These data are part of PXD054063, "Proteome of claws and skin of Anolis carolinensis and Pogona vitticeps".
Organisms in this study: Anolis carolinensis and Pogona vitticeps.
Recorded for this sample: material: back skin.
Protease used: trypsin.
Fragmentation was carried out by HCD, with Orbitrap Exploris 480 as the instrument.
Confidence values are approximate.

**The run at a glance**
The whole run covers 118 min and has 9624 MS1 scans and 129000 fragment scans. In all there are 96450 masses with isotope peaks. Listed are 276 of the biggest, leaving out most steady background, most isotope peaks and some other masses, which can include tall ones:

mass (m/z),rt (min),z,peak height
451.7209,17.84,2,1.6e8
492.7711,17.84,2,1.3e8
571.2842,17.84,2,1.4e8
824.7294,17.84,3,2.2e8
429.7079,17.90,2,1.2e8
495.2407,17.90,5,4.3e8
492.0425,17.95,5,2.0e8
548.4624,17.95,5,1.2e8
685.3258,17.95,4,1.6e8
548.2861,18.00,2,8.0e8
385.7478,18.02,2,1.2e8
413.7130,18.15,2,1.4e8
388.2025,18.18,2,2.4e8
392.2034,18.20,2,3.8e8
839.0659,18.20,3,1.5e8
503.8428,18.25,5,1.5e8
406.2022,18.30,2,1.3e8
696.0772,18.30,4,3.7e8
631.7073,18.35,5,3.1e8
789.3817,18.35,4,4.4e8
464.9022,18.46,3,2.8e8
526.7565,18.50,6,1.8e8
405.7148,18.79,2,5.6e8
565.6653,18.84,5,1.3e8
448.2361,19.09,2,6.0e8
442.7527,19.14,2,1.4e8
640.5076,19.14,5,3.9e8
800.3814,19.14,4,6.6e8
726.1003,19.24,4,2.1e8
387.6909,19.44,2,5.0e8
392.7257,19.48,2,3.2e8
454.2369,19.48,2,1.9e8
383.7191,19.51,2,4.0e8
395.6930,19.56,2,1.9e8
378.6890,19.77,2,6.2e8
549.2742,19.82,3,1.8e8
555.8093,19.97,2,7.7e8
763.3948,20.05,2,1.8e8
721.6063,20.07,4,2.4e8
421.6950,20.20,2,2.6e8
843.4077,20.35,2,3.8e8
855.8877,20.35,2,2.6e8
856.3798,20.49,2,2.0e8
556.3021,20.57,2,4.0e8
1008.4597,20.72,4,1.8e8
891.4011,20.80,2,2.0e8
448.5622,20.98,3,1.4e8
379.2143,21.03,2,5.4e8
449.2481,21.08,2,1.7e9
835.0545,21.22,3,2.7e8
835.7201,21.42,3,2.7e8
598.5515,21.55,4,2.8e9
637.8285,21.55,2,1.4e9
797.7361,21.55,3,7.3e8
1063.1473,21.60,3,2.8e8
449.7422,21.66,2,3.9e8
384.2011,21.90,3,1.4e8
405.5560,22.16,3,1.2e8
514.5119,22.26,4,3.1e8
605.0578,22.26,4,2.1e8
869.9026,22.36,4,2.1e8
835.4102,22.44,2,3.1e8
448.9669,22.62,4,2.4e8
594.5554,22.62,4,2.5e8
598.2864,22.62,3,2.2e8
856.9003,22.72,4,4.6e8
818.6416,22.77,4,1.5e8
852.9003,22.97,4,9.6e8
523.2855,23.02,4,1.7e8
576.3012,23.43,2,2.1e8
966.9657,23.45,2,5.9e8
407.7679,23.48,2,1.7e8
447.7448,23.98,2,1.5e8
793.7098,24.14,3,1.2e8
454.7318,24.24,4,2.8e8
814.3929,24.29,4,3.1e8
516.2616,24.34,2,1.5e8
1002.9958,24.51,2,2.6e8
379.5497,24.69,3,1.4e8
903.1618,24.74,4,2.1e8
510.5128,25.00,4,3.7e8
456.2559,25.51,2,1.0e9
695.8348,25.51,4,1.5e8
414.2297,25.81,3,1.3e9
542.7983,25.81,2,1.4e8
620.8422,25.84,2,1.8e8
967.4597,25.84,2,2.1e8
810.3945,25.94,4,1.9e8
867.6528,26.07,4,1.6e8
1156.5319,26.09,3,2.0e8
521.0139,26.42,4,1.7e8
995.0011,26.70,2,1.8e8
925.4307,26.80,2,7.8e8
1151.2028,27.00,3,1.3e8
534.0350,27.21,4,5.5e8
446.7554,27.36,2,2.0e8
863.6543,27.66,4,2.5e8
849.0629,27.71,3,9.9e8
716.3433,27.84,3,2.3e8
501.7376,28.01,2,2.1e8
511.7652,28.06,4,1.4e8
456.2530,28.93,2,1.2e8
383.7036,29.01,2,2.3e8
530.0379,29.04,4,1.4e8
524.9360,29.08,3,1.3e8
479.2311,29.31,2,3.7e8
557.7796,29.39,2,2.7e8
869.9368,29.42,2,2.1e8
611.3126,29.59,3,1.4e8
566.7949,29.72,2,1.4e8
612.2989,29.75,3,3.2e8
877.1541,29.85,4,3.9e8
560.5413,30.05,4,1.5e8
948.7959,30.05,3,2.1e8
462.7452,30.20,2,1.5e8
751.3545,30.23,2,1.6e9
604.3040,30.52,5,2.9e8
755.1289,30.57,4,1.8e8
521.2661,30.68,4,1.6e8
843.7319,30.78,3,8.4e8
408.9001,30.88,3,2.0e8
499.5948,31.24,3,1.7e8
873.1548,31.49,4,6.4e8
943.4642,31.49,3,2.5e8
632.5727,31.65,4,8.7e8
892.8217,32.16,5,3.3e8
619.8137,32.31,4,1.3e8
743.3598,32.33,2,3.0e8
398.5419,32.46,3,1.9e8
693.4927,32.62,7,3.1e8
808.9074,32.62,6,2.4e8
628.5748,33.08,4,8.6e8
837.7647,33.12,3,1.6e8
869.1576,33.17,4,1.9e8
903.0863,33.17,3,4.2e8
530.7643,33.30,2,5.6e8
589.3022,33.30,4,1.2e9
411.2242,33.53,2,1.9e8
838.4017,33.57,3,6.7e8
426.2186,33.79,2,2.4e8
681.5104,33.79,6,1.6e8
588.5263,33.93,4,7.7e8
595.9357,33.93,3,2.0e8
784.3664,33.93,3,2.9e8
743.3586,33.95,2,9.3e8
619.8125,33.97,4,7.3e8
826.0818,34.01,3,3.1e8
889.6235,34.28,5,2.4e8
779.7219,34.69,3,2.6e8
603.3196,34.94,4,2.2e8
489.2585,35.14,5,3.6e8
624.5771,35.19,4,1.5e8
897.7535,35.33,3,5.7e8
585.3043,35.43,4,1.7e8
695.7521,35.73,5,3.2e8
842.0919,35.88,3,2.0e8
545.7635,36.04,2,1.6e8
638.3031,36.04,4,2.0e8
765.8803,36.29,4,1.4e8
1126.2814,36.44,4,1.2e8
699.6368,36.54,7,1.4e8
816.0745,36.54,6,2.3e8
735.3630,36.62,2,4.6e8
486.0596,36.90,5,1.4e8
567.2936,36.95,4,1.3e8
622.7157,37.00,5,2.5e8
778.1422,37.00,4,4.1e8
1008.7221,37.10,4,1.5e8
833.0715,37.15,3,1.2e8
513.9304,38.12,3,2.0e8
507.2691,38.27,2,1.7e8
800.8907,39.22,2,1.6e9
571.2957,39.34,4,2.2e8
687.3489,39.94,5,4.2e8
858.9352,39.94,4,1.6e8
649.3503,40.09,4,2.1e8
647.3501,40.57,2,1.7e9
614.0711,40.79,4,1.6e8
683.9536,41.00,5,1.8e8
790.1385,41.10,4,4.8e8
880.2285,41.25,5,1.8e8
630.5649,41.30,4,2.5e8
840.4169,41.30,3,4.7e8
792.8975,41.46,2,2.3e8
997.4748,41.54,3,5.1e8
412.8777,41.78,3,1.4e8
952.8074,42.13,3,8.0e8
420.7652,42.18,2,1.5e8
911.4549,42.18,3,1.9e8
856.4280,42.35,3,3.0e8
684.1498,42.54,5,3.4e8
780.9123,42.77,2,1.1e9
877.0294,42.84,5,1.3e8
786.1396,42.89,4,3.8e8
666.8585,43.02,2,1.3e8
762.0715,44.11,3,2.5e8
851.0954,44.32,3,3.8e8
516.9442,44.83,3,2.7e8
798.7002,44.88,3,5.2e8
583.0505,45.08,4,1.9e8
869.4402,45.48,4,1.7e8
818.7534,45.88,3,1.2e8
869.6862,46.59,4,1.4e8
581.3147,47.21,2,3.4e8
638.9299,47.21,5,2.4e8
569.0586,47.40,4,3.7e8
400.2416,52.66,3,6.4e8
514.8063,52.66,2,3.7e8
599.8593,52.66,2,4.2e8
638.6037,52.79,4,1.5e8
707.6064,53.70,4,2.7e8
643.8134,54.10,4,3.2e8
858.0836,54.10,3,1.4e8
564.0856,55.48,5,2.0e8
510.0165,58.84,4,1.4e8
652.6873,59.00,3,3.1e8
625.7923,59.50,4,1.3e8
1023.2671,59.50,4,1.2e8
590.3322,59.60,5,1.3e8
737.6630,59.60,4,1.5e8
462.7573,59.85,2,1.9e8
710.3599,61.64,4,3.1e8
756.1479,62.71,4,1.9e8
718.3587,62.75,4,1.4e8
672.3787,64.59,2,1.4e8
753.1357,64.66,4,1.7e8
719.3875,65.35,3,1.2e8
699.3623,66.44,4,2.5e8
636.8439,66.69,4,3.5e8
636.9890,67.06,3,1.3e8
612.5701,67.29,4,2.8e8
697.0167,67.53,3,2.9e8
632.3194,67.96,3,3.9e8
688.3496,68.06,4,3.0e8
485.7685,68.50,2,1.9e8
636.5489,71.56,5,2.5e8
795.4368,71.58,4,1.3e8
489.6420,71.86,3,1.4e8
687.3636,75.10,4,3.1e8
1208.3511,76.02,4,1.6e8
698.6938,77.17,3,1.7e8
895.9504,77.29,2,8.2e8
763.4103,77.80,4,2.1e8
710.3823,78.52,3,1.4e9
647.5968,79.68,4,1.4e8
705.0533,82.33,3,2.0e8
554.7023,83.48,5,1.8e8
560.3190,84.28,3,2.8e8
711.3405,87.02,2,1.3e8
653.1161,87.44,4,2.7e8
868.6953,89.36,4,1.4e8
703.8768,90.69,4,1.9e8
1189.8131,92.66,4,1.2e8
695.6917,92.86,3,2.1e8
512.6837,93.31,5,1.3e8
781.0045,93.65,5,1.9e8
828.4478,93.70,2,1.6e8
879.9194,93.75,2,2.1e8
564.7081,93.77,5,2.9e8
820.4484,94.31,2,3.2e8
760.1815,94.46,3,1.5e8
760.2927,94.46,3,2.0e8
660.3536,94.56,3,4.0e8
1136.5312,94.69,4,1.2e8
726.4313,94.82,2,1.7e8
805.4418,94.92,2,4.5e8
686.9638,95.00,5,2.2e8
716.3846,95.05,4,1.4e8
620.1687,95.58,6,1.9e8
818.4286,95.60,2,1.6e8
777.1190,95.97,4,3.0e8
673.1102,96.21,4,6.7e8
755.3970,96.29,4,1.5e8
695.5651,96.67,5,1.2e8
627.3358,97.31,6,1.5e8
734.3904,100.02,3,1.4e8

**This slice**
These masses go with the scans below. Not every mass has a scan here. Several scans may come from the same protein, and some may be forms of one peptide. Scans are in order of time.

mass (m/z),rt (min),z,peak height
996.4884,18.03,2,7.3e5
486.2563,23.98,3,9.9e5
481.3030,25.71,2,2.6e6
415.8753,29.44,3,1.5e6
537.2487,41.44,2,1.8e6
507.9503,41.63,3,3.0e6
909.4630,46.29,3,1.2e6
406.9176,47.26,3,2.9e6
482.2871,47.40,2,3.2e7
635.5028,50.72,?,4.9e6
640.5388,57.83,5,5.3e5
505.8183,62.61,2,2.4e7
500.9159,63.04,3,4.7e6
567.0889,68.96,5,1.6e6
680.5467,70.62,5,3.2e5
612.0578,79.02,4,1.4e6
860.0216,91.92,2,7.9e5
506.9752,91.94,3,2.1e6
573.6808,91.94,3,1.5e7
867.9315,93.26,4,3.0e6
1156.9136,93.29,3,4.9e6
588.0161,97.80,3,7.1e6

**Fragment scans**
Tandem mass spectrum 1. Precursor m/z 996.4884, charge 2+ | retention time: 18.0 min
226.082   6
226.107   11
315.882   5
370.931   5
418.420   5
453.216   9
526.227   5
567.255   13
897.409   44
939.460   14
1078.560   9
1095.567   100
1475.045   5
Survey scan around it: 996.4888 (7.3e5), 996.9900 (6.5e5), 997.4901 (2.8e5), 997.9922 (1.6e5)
Fragment ions: none
Best candidate: not identified

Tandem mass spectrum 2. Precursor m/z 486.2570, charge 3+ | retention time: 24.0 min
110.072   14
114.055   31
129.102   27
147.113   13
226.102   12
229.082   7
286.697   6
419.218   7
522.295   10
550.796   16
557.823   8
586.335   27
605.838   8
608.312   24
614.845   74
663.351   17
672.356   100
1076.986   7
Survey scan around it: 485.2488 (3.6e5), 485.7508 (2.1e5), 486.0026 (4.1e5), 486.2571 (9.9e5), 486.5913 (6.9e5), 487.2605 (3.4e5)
Fragment ions:
- y1, 147.113
- y5^2, 286.697
- y9^2, 522.295
- y10^2, 557.823
- y11^2, 586.335
- y12^2, 614.845
- y13^2, 672.356
- b1, 114.055
- b2, 229.082
- y1-18, 129.102
- y12-18^2, 605.838
- y13-18^2, 663.351
Best candidate: (+42.01)-ADGGAERADGRIVK 99%

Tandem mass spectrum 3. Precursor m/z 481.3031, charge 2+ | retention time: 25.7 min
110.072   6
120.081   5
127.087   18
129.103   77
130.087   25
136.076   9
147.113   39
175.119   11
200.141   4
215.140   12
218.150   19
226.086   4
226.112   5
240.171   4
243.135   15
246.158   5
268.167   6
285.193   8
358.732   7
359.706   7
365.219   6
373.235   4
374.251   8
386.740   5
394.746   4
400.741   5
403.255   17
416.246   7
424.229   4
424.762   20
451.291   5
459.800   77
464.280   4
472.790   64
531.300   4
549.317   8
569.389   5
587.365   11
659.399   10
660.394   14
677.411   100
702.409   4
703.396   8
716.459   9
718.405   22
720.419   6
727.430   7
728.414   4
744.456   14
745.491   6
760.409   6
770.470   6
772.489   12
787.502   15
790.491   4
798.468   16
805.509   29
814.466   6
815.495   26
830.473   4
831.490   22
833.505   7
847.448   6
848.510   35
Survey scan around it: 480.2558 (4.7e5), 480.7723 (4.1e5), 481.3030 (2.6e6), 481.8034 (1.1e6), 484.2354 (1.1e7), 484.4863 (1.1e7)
Fragment ions:
- y1, 147.113
- y2, 218.150
- y3, 365.219
- y6, 677.411
- y7, 848.510
- y7^2, 424.762
- b2, 285.193
- b6, 744.456
- b7, 815.495
- y1-18, 129.103
- y1-17, 130.087
- y2-18, 200.141
- y7-17, 831.490
- y7-17^2, 416.246
- b2-17, 268.167
- b6-17, 727.430
- b7-17, 798.468
- a6, 716.459
- precursor-17^2, 472.790
- imm(F), 120.081
Best candidate: IK(+43.01)GRVFAK 90%

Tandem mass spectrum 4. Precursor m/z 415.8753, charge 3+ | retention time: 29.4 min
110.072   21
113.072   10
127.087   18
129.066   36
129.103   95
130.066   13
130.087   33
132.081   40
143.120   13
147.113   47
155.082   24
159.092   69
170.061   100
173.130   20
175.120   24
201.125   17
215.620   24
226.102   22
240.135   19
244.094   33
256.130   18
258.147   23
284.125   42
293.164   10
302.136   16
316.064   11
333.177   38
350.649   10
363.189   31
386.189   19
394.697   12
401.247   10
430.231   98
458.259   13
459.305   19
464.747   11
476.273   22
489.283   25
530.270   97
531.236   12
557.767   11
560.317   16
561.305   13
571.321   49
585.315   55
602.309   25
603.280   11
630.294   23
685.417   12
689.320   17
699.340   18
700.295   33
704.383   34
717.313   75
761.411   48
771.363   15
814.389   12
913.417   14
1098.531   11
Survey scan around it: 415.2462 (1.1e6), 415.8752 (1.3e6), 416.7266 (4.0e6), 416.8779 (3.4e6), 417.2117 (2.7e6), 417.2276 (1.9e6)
Fragment ions:
- y1, 147.113
- y3, 333.177
- y4, 430.231
- y4^2, 215.620
- y8^2, 464.747
- y9^2, 530.270
- b4, 603.280
- b4^2, 302.136
- b5, 717.313
- b7, 913.417
- y1-18, 129.103
- y1-17, 130.087
- y2-18, 258.147
- y2-17^2, 130.066
- b5-17, 700.295
- b5-17^2, 350.649
- a5, 689.320
- internal PGE, 284.125
- internal MREN, 531.236
- imm(W), 159.092
Best candidate: WMRENVPGEK 99%

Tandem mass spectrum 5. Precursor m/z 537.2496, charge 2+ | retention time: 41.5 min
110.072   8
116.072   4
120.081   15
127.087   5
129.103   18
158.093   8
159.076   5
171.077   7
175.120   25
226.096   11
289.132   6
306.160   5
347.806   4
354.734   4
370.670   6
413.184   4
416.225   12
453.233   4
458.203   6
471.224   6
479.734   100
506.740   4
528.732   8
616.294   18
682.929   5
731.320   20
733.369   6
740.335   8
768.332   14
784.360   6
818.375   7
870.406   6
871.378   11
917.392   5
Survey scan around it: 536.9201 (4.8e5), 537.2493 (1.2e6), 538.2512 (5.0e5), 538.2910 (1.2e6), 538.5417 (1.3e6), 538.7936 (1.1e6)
Fragment ions:
- y1, 175.120
- y2, 306.160
- y3, 453.233
- y4, 616.294
- y5, 731.320
- y7^2, 479.734
- b4, 458.203
- b6, 768.332
- y1-17, 158.093
- y2-17, 289.132
- y7-17^2, 471.224
- a2, 159.076
- a6, 740.335
- precursor-17^2, 528.732
- imm(F), 120.081
Best candidate: DARDYFMR 99%

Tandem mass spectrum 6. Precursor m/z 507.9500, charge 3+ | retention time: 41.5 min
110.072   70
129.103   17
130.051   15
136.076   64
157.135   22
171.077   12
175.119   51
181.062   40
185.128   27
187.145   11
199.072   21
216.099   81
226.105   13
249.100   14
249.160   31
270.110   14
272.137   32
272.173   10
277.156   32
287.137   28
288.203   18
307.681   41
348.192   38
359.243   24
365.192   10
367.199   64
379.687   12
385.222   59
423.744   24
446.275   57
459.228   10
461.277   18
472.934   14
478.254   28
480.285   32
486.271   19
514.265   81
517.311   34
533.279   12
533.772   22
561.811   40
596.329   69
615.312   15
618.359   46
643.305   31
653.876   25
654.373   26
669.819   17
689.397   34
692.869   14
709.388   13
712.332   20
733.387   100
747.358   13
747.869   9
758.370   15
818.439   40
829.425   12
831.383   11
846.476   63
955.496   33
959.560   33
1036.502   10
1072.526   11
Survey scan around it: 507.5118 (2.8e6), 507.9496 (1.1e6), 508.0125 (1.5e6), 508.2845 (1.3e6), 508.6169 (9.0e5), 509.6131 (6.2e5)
Fragment ions:
- y1, 175.119
- y2, 288.203
- y5, 596.329
- y6, 733.387
- y6^2, 367.199
- y7, 846.476
- y7^2, 423.744
- y8, 959.560
- y8^2, 480.285
- y9^2, 561.811
- y10^2, 618.359
- y11^2, 653.876
- b2, 216.099
- b3, 287.137
- y12-17^2, 709.388
- b2-17, 199.072
- b3-17, 270.110
- internal AL-28, 157.135
- internal AL, 185.128
- internal LY-28, 249.160
- internal LY, 277.156
- internal ALY, 348.192
- internal ALYI, 461.277
- imm(H), 110.072
- imm(Y), 136.076
- y11^2+i, 654.373
Best candidate: SQALYIIHGNHLR 99%

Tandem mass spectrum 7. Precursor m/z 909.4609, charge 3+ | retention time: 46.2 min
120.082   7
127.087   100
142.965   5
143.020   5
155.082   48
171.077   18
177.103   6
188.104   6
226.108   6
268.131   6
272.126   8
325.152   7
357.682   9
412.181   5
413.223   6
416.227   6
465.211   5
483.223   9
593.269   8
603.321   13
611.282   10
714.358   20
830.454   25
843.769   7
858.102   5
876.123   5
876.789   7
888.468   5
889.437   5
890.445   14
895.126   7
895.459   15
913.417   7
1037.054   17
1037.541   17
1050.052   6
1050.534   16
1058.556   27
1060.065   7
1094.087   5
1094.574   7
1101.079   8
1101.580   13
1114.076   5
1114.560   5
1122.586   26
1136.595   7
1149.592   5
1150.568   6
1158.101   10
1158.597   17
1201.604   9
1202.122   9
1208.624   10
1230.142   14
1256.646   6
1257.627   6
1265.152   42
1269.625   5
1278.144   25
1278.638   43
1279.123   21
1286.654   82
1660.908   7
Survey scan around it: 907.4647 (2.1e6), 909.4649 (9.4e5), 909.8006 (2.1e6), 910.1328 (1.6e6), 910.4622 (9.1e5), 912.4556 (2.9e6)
Fragment ions: none
Best candidate: unidentified

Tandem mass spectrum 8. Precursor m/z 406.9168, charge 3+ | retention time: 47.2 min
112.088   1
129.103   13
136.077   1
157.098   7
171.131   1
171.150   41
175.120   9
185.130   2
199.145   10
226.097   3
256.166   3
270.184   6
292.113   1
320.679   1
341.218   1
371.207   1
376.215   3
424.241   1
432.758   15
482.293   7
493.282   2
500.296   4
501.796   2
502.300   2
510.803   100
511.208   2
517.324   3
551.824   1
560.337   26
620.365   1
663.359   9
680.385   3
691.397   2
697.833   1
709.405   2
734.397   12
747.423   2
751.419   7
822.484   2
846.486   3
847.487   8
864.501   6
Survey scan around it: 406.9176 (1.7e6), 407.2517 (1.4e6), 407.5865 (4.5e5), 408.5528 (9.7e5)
Fragment ions:
- y1, 175.120
- y4, 517.324
- y5, 680.385
- y6, 751.419
- y6^2, 376.215
- y7, 864.501
- y7^2, 432.758
- y8^2, 482.293
- y9^2, 510.803
- y10^2, 560.337
- b2, 199.145
- b3, 256.166
- y4-17, 500.296
- y5-17, 663.359
- y6-17, 734.397
- y7-17, 847.487
- y7-17^2, 424.241
- y9-18^2, 501.796
- y10-17^2, 551.824
- a2, 171.150
- internal VG-28, 129.103
- internal VG, 157.098
- internal LA, 185.130
- internal GVL, 270.184
- internal GVLA, 341.218
- imm(R-17), 112.088
- imm(Y), 136.077
- y9-18^2+i, 502.300
Best candidate: VVGVLAYSRVR 99%

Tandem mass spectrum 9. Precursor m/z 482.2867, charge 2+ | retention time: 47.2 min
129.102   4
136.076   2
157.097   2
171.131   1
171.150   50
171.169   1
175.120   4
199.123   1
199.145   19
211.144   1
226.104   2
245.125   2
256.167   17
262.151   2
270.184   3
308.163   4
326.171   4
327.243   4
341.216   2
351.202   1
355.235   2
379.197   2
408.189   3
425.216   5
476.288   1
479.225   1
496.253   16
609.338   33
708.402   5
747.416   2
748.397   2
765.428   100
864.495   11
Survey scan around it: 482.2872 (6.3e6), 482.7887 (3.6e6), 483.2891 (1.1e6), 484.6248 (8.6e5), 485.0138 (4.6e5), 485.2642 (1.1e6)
Relative to scan 8, this peptide measures about 255.17 Da lighter. The peaks in common include scan 8's b2, b3 and y1. Shifted by that mass: scan 8's y4 to 262.151 (y2 here), y5 to 425.216 (y3 here), y6 to 496.253 (y4 here), y7 to 609.338 (y5 here).
Fragment ions:
- y1, 175.120
- y2, 262.151
- y3, 425.216
- y4, 496.253
- y5, 609.338
- y6, 708.402
- y7, 765.428
- y8, 864.495
- b2, 199.145
- b3, 256.167
- b4, 355.235
- y2-17, 245.125
- y3-17, 408.189
- y4-17, 479.225
- y7-18, 747.416
- y7-17, 748.397
- a2, 171.150
- a4, 327.243
- internal VG-28, 129.102
- internal VG, 157.097
- internal GVL, 270.184
- imm(Y), 136.076
Best candidate: VVGVLAYSR 99%

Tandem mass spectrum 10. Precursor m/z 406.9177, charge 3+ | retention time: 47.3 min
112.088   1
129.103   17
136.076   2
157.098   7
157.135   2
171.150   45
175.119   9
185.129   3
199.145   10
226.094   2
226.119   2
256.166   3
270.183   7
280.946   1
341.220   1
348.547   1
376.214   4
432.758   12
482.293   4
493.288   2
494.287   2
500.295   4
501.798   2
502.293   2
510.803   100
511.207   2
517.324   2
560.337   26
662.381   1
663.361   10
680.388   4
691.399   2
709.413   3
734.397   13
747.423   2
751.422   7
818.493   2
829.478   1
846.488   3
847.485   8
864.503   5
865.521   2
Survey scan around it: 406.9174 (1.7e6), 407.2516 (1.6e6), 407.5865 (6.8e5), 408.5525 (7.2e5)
The same precursor as scan 8 and at about the same time. Recurring here: that scan's y5, y6, y6^2, y7, y7^2, y8^2, y9^2 and y10^2.
Fragment ions:
- y1, 175.119
- y4, 517.324
- y5, 680.388
- y6, 751.422
- y6^2, 376.214
- y7, 864.503
- y7^2, 432.758
- y8^2, 482.293
- y9^2, 510.803
- y10^2, 560.337
- b2, 199.145
- b3, 256.166
- y4-17, 500.295
- y5-18, 662.381
- y5-17, 663.361
- y6-17, 734.397
- y7-17, 847.485
- y9-18^2, 501.798
- y9-17^2, 502.293
- a2, 171.150
- internal VG-28, 129.103
- internal VG, 157.098
- internal LA-28, 157.135
- internal LA, 185.129
- internal GVL, 270.183
- internal GVLA, 341.220
- imm(R-17), 112.088
- imm(Y), 136.076
Best candidate: VVGVLAYSRVR 99%

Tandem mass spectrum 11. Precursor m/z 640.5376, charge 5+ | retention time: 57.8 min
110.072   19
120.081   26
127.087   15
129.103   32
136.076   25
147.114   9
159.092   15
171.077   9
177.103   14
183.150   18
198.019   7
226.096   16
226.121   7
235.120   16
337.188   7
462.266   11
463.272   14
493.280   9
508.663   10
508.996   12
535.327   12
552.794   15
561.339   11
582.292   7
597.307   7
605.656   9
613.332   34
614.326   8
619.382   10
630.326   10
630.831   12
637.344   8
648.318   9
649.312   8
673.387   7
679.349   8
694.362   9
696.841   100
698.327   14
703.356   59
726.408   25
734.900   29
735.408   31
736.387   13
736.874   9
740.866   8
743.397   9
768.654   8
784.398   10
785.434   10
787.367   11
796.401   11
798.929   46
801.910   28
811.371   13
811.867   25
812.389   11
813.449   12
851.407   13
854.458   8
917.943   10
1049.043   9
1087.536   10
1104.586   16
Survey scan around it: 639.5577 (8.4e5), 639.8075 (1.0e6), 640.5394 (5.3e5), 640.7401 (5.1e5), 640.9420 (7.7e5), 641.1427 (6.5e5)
Fragment ions:
- y1, 147.114
- y6, 679.349
- y8, 851.407
- y10, 1087.536
- y12^2, 648.318
- y13^2, 696.841
- y15^2, 801.910
- b5, 613.332
- b6, 726.408
- b7, 813.449
- b10, 1104.586
- b10^2, 552.794
- b14^2, 734.900
- b15^2, 798.929
- y1-18, 129.103
- y3-18^2, 159.092
- b2-17^2, 120.081
- b3-18^2, 177.103
- internal QP, 226.121
- internal HP, 235.120
- internal PGPLQ, 493.280
- imm(H), 110.072
- b14^2+i, 735.408
Best candidate: RVDLELSPGHPGPLQPIPHAHVDGALC(+57.02)TSK 90%

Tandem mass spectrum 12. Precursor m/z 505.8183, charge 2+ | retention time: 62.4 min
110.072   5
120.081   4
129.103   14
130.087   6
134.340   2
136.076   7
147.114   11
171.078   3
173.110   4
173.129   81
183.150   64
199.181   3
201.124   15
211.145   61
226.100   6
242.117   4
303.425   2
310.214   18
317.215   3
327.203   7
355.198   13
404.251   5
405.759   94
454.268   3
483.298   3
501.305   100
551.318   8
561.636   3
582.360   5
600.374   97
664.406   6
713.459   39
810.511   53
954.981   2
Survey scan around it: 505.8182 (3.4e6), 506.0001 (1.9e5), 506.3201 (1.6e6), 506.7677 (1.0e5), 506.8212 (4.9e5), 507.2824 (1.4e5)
Fragment ions:
- y1, 147.114
- y4, 404.251
- y5, 501.305
- y6, 600.374
- y7, 713.459
- y8, 810.511
- y8^2, 405.759
- b2, 201.124
- y1-18, 129.103
- y1-17, 130.087
- y5-18, 483.298
- y6-18, 582.360
- a2, 173.129
- internal LP-28, 183.150
- internal LP, 211.145
- internal PIV, 310.214
- internal PSGI, 355.198
- internal PIVPSG, 551.318
Best candidate: SLPIVPSGIK 99%

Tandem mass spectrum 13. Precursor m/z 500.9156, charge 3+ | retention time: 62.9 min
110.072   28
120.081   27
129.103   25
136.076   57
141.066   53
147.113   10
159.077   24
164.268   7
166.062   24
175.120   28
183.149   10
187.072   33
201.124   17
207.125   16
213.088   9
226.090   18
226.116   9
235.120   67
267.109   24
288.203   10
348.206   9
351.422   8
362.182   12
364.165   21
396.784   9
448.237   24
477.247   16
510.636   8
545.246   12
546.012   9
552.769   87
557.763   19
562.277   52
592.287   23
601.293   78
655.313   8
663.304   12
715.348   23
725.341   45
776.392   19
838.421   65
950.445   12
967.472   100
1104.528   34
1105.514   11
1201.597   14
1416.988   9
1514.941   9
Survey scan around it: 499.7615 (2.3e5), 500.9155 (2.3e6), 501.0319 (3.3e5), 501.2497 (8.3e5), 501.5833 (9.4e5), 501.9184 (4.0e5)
Fragment ions:
- y1, 175.120
- y2, 288.203
- y3, 448.237
- y4, 562.277
- y5, 725.341
- y6, 838.421
- y7, 967.472
- y8, 1104.528
- y8^2, 552.769
- y9, 1201.597
- y9^2, 601.293
- y11^2, 715.348
- b2, 187.072
- b6, 663.304
- b7, 776.392
- y4-17, 545.246
- y7-17, 950.445
- y9-18^2, 592.287
- a2, 159.077
- internal PH-28, 207.125
- internal PH, 235.120
- internal HE, 267.109
- internal LPH, 348.206
- internal PHE, 364.165
- internal LPHE, 477.247
- imm(H), 110.072
- imm(Y), 136.076
Best candidate: ADLPHELYNC(+57.02)LR 99%

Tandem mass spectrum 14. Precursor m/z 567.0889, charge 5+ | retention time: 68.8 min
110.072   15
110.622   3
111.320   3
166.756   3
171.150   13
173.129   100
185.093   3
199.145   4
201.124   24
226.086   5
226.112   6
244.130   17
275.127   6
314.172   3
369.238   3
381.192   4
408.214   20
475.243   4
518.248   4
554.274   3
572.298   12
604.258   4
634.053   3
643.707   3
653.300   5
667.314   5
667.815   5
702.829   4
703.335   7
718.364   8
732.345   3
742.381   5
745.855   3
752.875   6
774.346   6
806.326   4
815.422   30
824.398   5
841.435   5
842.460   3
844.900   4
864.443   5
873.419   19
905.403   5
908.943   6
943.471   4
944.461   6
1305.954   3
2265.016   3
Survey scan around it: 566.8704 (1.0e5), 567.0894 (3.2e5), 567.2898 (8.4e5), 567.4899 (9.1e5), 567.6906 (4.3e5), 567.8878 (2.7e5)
Fragment ions:
- y2, 244.130
- y3, 381.192
- y4, 518.248
- y6, 718.364
- y7, 815.422
- y7^2, 408.214
- y9, 943.471
- b2, 201.124
- a2, 173.129
- internal VV-28, 171.150
- internal PS, 185.093
- internal VV, 199.145
- internal HH, 275.127
- internal VVD, 314.172
- internal SLHH, 475.243
- internal PSLHH, 572.298
- imm(H), 110.072
Best candidate: SIVVDFFHC(+57.02)PPPHAVGQGAPSLHHPQ 90%

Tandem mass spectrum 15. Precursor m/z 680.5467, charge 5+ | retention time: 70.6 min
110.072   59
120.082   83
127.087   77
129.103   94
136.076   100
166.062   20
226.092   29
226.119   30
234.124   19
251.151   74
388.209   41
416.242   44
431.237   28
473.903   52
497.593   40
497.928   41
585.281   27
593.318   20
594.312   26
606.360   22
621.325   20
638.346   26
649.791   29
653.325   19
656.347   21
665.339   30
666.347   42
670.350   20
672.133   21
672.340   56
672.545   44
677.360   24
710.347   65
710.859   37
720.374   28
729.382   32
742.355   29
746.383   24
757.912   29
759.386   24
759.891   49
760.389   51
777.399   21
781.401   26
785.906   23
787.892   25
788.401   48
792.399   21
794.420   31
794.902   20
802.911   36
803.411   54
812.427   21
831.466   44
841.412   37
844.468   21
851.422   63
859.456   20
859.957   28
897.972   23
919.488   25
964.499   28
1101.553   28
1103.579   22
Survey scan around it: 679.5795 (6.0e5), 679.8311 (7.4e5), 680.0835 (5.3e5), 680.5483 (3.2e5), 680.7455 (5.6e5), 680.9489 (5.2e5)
Fragment ions:
- y4, 431.237
- y6, 665.339
- y7, 851.422
- y8, 964.499
- y9, 1101.553
- y12^2, 729.382
- y13^2, 802.911
- y14^2, 859.456
- b2, 251.151
- b3, 388.209
- b11^2, 653.325
- b12^2, 710.347
- b12^3, 473.903
- b13^2, 759.891
- b14^2, 841.412
- b15^2, 897.972
- imm(H), 110.072
- imm(F), 120.082
- imm(Y), 136.076
- b13^2+i, 760.389
- y13^2+i, 803.411
- y14^2+i, 859.957
Best candidate: IHHPDRPSIHDNVYLFQGK(+43.01)HLWAYAQGR 35%

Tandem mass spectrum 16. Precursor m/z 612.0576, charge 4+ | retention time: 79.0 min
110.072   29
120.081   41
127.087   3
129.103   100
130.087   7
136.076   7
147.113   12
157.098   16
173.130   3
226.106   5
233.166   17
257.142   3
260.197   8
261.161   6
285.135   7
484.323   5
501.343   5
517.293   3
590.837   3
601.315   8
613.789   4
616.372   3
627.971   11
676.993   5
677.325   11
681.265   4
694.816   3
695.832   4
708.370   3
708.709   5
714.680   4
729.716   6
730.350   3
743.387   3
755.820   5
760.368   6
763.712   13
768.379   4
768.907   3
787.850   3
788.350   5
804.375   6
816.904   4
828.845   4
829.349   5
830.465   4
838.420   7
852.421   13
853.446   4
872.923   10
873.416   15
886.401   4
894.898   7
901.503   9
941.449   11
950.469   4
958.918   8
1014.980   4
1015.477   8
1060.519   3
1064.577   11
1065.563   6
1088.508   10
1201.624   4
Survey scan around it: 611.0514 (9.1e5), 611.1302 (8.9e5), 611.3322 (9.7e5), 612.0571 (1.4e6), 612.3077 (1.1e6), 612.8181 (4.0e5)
Fragment ions:
- y1, 147.113
- y2, 260.197
- y4, 501.343
- y5, 616.372
- y7, 830.465
- y8, 901.503
- y9, 1064.577
- y10, 1201.624
- y10^2, 601.315
- y12^2, 743.387
- y15^2, 872.923
- y16^2, 941.449
- y16^3, 627.971
- y17^2, 1014.980
- y17^3, 676.993
- y18^3, 714.680
- y19^3, 763.712
- b2, 157.098
- y1-17, 130.087
- b11-18^2, 613.789
- a2, 129.103
- internal FL-28, 233.166
- internal FH-28, 257.142
- internal FL, 261.161
- internal FH, 285.135
- imm(H), 110.072
- imm(F), 120.081
- imm(Y), 136.076
- y17^3+i, 677.325
- y17^2+i, 1015.477
Best candidate: GVFLFHGSDFHHYADVDQLIK 99%

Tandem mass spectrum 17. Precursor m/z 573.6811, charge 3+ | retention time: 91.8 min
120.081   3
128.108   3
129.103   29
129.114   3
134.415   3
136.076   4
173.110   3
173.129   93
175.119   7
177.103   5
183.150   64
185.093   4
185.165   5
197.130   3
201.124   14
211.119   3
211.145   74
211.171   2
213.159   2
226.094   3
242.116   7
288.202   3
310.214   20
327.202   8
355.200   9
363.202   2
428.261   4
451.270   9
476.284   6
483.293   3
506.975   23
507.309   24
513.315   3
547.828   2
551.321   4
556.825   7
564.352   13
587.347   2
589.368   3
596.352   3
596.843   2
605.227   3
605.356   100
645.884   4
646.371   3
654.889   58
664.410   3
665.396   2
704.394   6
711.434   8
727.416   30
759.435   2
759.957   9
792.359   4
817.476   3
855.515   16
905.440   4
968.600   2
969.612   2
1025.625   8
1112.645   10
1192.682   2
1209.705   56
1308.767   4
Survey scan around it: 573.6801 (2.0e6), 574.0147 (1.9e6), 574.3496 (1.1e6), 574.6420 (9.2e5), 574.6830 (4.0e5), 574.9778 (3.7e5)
Compared with scan 12, the neutral mass is about 708.40 Da heavier. Shared peaks include that scan's b2. Moved by the same mass, divided by the ion's charge: scan 12's y1 to 855.515 (y6 here), y4 to 1112.645 (y9 here), y5 to 1209.705 (y10 here), y6 to 1308.767 (y11 here), y8^2 to 759.957 (y13^2 here).
Fragment ions:
- y1, 175.119
- y2, 288.202
- y3, 451.270
- y4, 564.352
- y5, 727.416
- y6, 855.515
- y6^2, 428.261
- y7, 968.600
- y8, 1025.625
- y8^2, 513.315
- y9, 1112.645
- y9^2, 556.825
- y10, 1209.705
- y10^2, 605.356
- y11, 1308.767
- y11^2, 654.889
- y12^2, 711.434
- y13^2, 759.957
- y13^3, 506.975
- b2, 201.124
- y7-17^2, 476.284
- y9-18^2, 547.828
- y10-17, 1192.682
- y10-18^2, 596.352
- y10-17^2, 596.843
- y11-18^2, 645.884
- y11-17^2, 646.371
- b6-18, 589.368
- a2, 173.129
- internal LP-28, 183.150
- internal PS, 185.093
- internal IV-28, 185.165
- internal VP, 197.130
- internal LP, 211.145
- internal IV, 213.159
- internal PSG, 242.116
- internal PIV, 310.214
- internal PSGI, 355.200
- internal PSGIK, 483.293
- internal PIVPSG, 551.321
- imm(R), 129.114
- imm(Y), 136.076
- y13^3+i, 507.309
- y7+i, 969.612
Best candidate: SLPIVPSGIKYLYLR 99%
Probably co-isolated: GFGSDKEAILDLITSR (3+, m/z 574.64): y3 363.202, y6 704.394, b8 792.359, y7 817.476, b9 905.440

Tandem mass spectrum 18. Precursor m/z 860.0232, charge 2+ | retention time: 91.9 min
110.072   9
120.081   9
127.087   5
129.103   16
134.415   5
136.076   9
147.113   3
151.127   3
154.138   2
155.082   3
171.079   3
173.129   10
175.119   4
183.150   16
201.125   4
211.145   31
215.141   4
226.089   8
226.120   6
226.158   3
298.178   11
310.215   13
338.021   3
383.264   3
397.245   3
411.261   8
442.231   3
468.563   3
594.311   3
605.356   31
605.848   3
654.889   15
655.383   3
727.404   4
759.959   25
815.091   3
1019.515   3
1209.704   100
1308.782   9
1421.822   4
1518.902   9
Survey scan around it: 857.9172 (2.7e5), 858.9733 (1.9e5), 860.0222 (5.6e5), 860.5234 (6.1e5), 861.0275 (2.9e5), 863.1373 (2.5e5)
The same neutral mass as scan 17, in a different charge state and at about the same time. Shared peaks include that scan's b2, y1, y10, y10^2, y11, y11^2 and y13^2.
Fragment ions:
- y1, 175.119
- y10, 1209.704
- y10^2, 605.356
- y11, 1308.782
- y11^2, 654.889
- y13, 1518.902
- y13^2, 759.959
- b2, 201.125
- b3, 298.178
- b4, 411.261
- a2, 173.129
- a4, 383.264
- internal LP-28, 183.150
- internal LP, 211.145
- internal PIV, 310.215
- internal IVPS, 397.245
- imm(Y), 136.076
Best candidate: SLPIVPSGIKYLYLR 90%

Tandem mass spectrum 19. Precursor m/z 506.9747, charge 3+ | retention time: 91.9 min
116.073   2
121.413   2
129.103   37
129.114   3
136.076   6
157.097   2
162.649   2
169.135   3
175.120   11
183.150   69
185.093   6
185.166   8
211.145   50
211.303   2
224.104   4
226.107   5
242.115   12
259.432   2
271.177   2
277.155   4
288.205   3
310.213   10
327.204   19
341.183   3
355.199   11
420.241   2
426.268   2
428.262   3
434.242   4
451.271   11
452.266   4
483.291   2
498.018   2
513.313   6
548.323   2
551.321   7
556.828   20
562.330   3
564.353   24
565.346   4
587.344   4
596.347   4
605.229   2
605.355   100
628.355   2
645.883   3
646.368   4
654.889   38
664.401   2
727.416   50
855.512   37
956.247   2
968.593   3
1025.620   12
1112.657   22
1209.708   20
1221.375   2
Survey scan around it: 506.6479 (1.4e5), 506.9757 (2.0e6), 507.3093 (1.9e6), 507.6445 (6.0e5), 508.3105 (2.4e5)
Against scan 17, the neutral mass is about 200.12 Da lighter. The two peak together, so the shorter may have broken off the longer in the ion source. Shared peaks include that scan's y7, y8, y8^2, y9, y9^2, y10, y10^2 and y11^2.
Fragment ions:
- y1, 175.120
- y2, 288.205
- y3, 451.271
- y4, 564.353
- y5, 727.416
- y6, 855.512
- y6^2, 428.262
- y7, 968.593
- y8, 1025.620
- y8^2, 513.313
- y9, 1112.657
- y9^2, 556.828
- y10, 1209.708
- y10^2, 605.355
- y11^2, 654.889
- b2, 211.145
- b3, 310.213
- b6, 551.321
- b7, 664.401
- y2-17, 271.177
- y3-17, 434.242
- y10-18^2, 596.347
- y11-18^2, 645.883
- a2, 183.150
- internal PS-28, 157.097
- internal PS, 185.093
- internal PSG-18, 224.104
- internal PSG, 242.115
- internal YL, 277.155
- internal VPSG, 341.183
- internal PSGI, 355.199
- imm(R), 129.114
- imm(Y), 136.076
Best candidate: PIVPSGIKYLYLR 99%

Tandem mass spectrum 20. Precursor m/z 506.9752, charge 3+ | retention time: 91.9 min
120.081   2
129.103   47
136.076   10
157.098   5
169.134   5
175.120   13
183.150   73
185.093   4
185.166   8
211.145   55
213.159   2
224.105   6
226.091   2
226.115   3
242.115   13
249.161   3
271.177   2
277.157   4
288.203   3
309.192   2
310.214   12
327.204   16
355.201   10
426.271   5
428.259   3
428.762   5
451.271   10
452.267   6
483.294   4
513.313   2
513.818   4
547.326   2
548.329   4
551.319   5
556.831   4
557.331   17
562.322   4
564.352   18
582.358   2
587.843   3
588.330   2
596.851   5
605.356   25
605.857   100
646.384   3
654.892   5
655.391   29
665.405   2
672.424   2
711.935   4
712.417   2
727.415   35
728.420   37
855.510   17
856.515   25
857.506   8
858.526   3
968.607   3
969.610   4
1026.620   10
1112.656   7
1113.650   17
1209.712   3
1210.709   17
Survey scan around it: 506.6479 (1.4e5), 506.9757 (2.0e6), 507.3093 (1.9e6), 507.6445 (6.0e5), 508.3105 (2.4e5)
The same precursor as scan 19 and at about the same time. Shared peaks include that scan's y6^2, y7, y8^2, y9, y9^2, y10, y10^2 and y11^2.
Fragment ions:
- y1, 175.120
- y2, 288.203
- y3, 451.271
- y4, 564.352
- y5, 727.415
- y6, 855.510
- y6^2, 428.259
- y7, 968.607
- y8^2, 513.313
- y9, 1112.656
- y9^2, 556.831
- y10, 1209.712
- y10^2, 605.356
- y11^2, 654.892
- b2, 211.145
- b3, 310.214
- b6, 551.319
- y2-17, 271.177
- y4-17, 547.326
- y10-17^2, 596.851
- b7-18, 646.384
- a2, 183.150
- internal PS-28, 157.098
- internal PS, 185.093
- internal IV-28, 185.166
- internal IV, 213.159
- internal PSG-18, 224.105
- internal PSG, 242.115
- internal YL-28, 249.161
- internal YL, 277.157
- internal PSGI, 355.201
- internal PSGIK, 483.294
- imm(Y), 136.076
Best candidate: PIVPSGIKYLYLR 99%

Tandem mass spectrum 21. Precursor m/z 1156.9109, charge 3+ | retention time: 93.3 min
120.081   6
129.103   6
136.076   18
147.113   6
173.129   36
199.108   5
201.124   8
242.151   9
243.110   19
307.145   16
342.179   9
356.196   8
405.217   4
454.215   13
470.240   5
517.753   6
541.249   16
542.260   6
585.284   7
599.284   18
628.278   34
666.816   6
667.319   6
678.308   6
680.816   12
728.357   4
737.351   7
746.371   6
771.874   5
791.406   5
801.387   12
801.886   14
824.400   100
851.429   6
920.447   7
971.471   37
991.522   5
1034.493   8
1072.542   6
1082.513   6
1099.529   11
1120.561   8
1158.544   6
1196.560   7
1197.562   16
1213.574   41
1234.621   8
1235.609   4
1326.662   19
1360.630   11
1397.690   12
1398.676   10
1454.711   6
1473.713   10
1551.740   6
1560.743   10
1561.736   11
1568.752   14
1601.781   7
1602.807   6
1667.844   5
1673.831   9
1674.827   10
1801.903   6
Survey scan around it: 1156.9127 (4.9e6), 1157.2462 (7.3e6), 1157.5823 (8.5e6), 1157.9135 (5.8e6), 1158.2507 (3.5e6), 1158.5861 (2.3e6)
Fragment ions:
- y1, 147.113
- y2, 307.145
- y3, 454.215
- y4, 541.249
- y5, 628.278
- y7, 824.400
- y8, 971.471
- y9, 1099.529
- y10, 1213.574
- y11, 1326.662
- y12, 1454.711
- y13, 1568.752
- y14, 1667.844
- b2, 201.124
- b9, 991.522
- b10, 1120.561
- b11, 1234.621
- b12, 1397.690
- b13, 1560.743
- b14, 1673.831
- b15, 1801.903
- y1-18, 129.103
- y9-17, 1082.513
- y10-17, 1196.560
- y13-17, 1551.740
- b13-18^2, 771.874
- a2, 173.129
- internal PT, 199.108
- internal LQ, 242.151
- internal NQ, 243.110
- internal QVN, 342.179
- internal NQI, 356.196
- internal YLQ, 405.217
- internal QVNQ, 470.240
- imm(F), 120.081
- imm(Y), 136.076
- b13+i, 1561.736
- b14+i, 1674.827
Best candidate: SIPTVNEHLENYYLQVNQINQFPVSSFC(+57.02)K 99%

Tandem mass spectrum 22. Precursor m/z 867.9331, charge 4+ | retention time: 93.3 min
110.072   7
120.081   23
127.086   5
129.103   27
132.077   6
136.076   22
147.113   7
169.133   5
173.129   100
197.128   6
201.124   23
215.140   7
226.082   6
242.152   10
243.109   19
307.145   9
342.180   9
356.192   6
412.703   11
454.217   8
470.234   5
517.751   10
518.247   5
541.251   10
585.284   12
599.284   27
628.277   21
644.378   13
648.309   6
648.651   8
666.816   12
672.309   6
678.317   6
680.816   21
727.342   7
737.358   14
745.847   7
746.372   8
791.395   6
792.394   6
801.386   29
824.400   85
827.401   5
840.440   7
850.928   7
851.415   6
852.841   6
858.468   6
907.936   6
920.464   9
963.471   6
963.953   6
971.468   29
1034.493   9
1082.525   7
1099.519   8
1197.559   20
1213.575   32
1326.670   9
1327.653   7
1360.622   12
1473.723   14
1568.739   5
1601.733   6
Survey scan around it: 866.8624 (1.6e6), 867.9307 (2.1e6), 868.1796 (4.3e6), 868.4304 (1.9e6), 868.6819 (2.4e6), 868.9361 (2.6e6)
The same neutral mass as scan 21, in a different charge state and at about the same time. Shared peaks include that scan's y4, y5, y7, y8, y9, y10, y11 and y13.
Fragment ions:
- y1, 147.113
- y2, 307.145
- y3, 454.217
- y4, 541.251
- y5, 628.277
- y6, 727.342
- y7, 824.400
- y7^2, 412.703
- y8, 971.468
- y9, 1099.519
- y10, 1213.575
- y11, 1326.670
- y13, 1568.739
- b2, 201.124
- y1-18, 129.103
- a2, 173.129
- internal PV-28, 169.133
- internal PV, 197.128
- internal LQ, 242.152
- internal NQ, 243.109
- internal QVN, 342.180
- internal NQI, 356.192
- imm(H), 110.072
- imm(F), 120.081
- imm(Y), 136.076
Best candidate: SIPTVNEHLENYYLQVNQINQFPVSSFC(+57.02)K 90%

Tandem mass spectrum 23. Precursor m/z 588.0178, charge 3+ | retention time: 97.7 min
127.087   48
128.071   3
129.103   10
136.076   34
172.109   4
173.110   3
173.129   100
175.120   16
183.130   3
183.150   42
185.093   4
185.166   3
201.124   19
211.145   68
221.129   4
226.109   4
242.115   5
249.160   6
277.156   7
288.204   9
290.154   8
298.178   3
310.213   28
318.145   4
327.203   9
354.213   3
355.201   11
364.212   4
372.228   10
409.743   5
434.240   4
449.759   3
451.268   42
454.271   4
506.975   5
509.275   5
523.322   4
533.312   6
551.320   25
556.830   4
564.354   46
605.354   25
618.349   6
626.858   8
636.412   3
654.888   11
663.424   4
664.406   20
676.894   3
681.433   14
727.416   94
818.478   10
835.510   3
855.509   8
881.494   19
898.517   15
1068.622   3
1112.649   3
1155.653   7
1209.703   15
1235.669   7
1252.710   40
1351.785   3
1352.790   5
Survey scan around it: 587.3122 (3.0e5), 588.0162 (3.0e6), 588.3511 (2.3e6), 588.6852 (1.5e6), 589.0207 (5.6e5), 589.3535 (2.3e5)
Compared with scan 18, this peptide measures about 43.00 Da heavier. The peaks in common include scan 18's b2, b3 and y1. Shifted by that mass, divided by the ion's charge: scan 18's y10 to 1252.710, y10^2 to 626.858, y11 to 1351.785.
Fragment ions:
- y1, 175.120
- y2, 288.204
- y3, 451.268
- y4, 564.354
- y5, 727.416
- y5^2, 364.212
- y6, 898.517
- y6^2, 449.759
- y8, 1068.622
- y9, 1155.653
- y10, 1252.710
- y10^2, 626.858
- y11, 1351.785
- b2, 201.124
- b3, 298.178
- y3-17, 434.240
- y6-17, 881.494
- y10-17^2, 618.349
- a2, 173.129
- internal LP-28, 183.150
- internal PS, 185.093
- internal LP, 211.145
- internal PSG, 242.115
- internal YL-28, 249.160
- internal YL, 277.156
- internal PIV, 310.213
- internal PSGI, 355.201
- internal PIVPSG, 551.320
- imm(Y), 136.076
- y11+i, 1352.790
Best candidate: SLPIVPSGIK(+43.01)YLYLR 90%

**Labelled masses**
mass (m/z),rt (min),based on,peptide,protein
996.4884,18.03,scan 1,no label,-
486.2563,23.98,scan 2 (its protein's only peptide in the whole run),(+42.01)-ADGGAERADGRIVK,PSMD12 (rests on one peptide)
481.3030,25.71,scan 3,IK(+43.01)GRVFAK,LUM
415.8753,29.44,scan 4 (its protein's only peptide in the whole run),WMRENVPGEK,SH3BGR (rests on one peptide)
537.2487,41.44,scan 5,DARDYFMR,HPX
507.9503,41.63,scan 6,SQALYIIHGNHLR,HPX
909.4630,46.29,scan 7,no label,-
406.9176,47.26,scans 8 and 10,VVGVLAYSRVR,LUM
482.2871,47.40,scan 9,VVGVLAYSR,LUM
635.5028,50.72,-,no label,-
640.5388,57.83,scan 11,RVDLELSPGHPGPLQPIPHAHVDGALC(+57.02)TSK,HPX
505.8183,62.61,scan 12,SLPIVPSGIK,LUM
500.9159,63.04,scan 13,ADLPHELYNC(+57.02)LR,LUM
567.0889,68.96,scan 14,SIVVDFFHC(+57.02)PPPHAVGQGAPSLHHPQ,HPX
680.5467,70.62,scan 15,IHHPDRPSIHDNVYLFQGK(+43.01)HLWAYAQGR (only a guess),"HPX, if the peptide is right"
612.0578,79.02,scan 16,GVFLFHGSDFHHYADVDQLIK,HPX
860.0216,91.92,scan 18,SLPIVPSGIKYLYLR,LUM
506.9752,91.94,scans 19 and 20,PIVPSGIKYLYLR,LUM
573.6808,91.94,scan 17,SLPIVPSGIKYLYLR,LUM
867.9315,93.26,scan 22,SIPTVNEHLENYYLQVNQINQFPVSSFC(+57.02)K,LUM
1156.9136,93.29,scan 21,SIPTVNEHLENYYLQVNQINQFPVSSFC(+57.02)K,LUM
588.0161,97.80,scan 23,SLPIVPSGIK(+43.01)YLYLR,LUM

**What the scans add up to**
- Scans 3, 8, 9, 10, 12, 13, 17, 18, 19, 20, 21, 22 and 23: 8 peptides of Lumican (LUM, A0A6J0SDF2). These scans cover residues 69-83, 116-123, 279-318 and 330-341 of its 349 residues.
- Scans 5, 6, 11, 14 and 16: 5 peptides of Hemopexin (HPX, A0ABM5FVJ0). These scans cover residues 238-245, 373-436 and 445-470 of its 470 residues. Scan 15 may belong here too.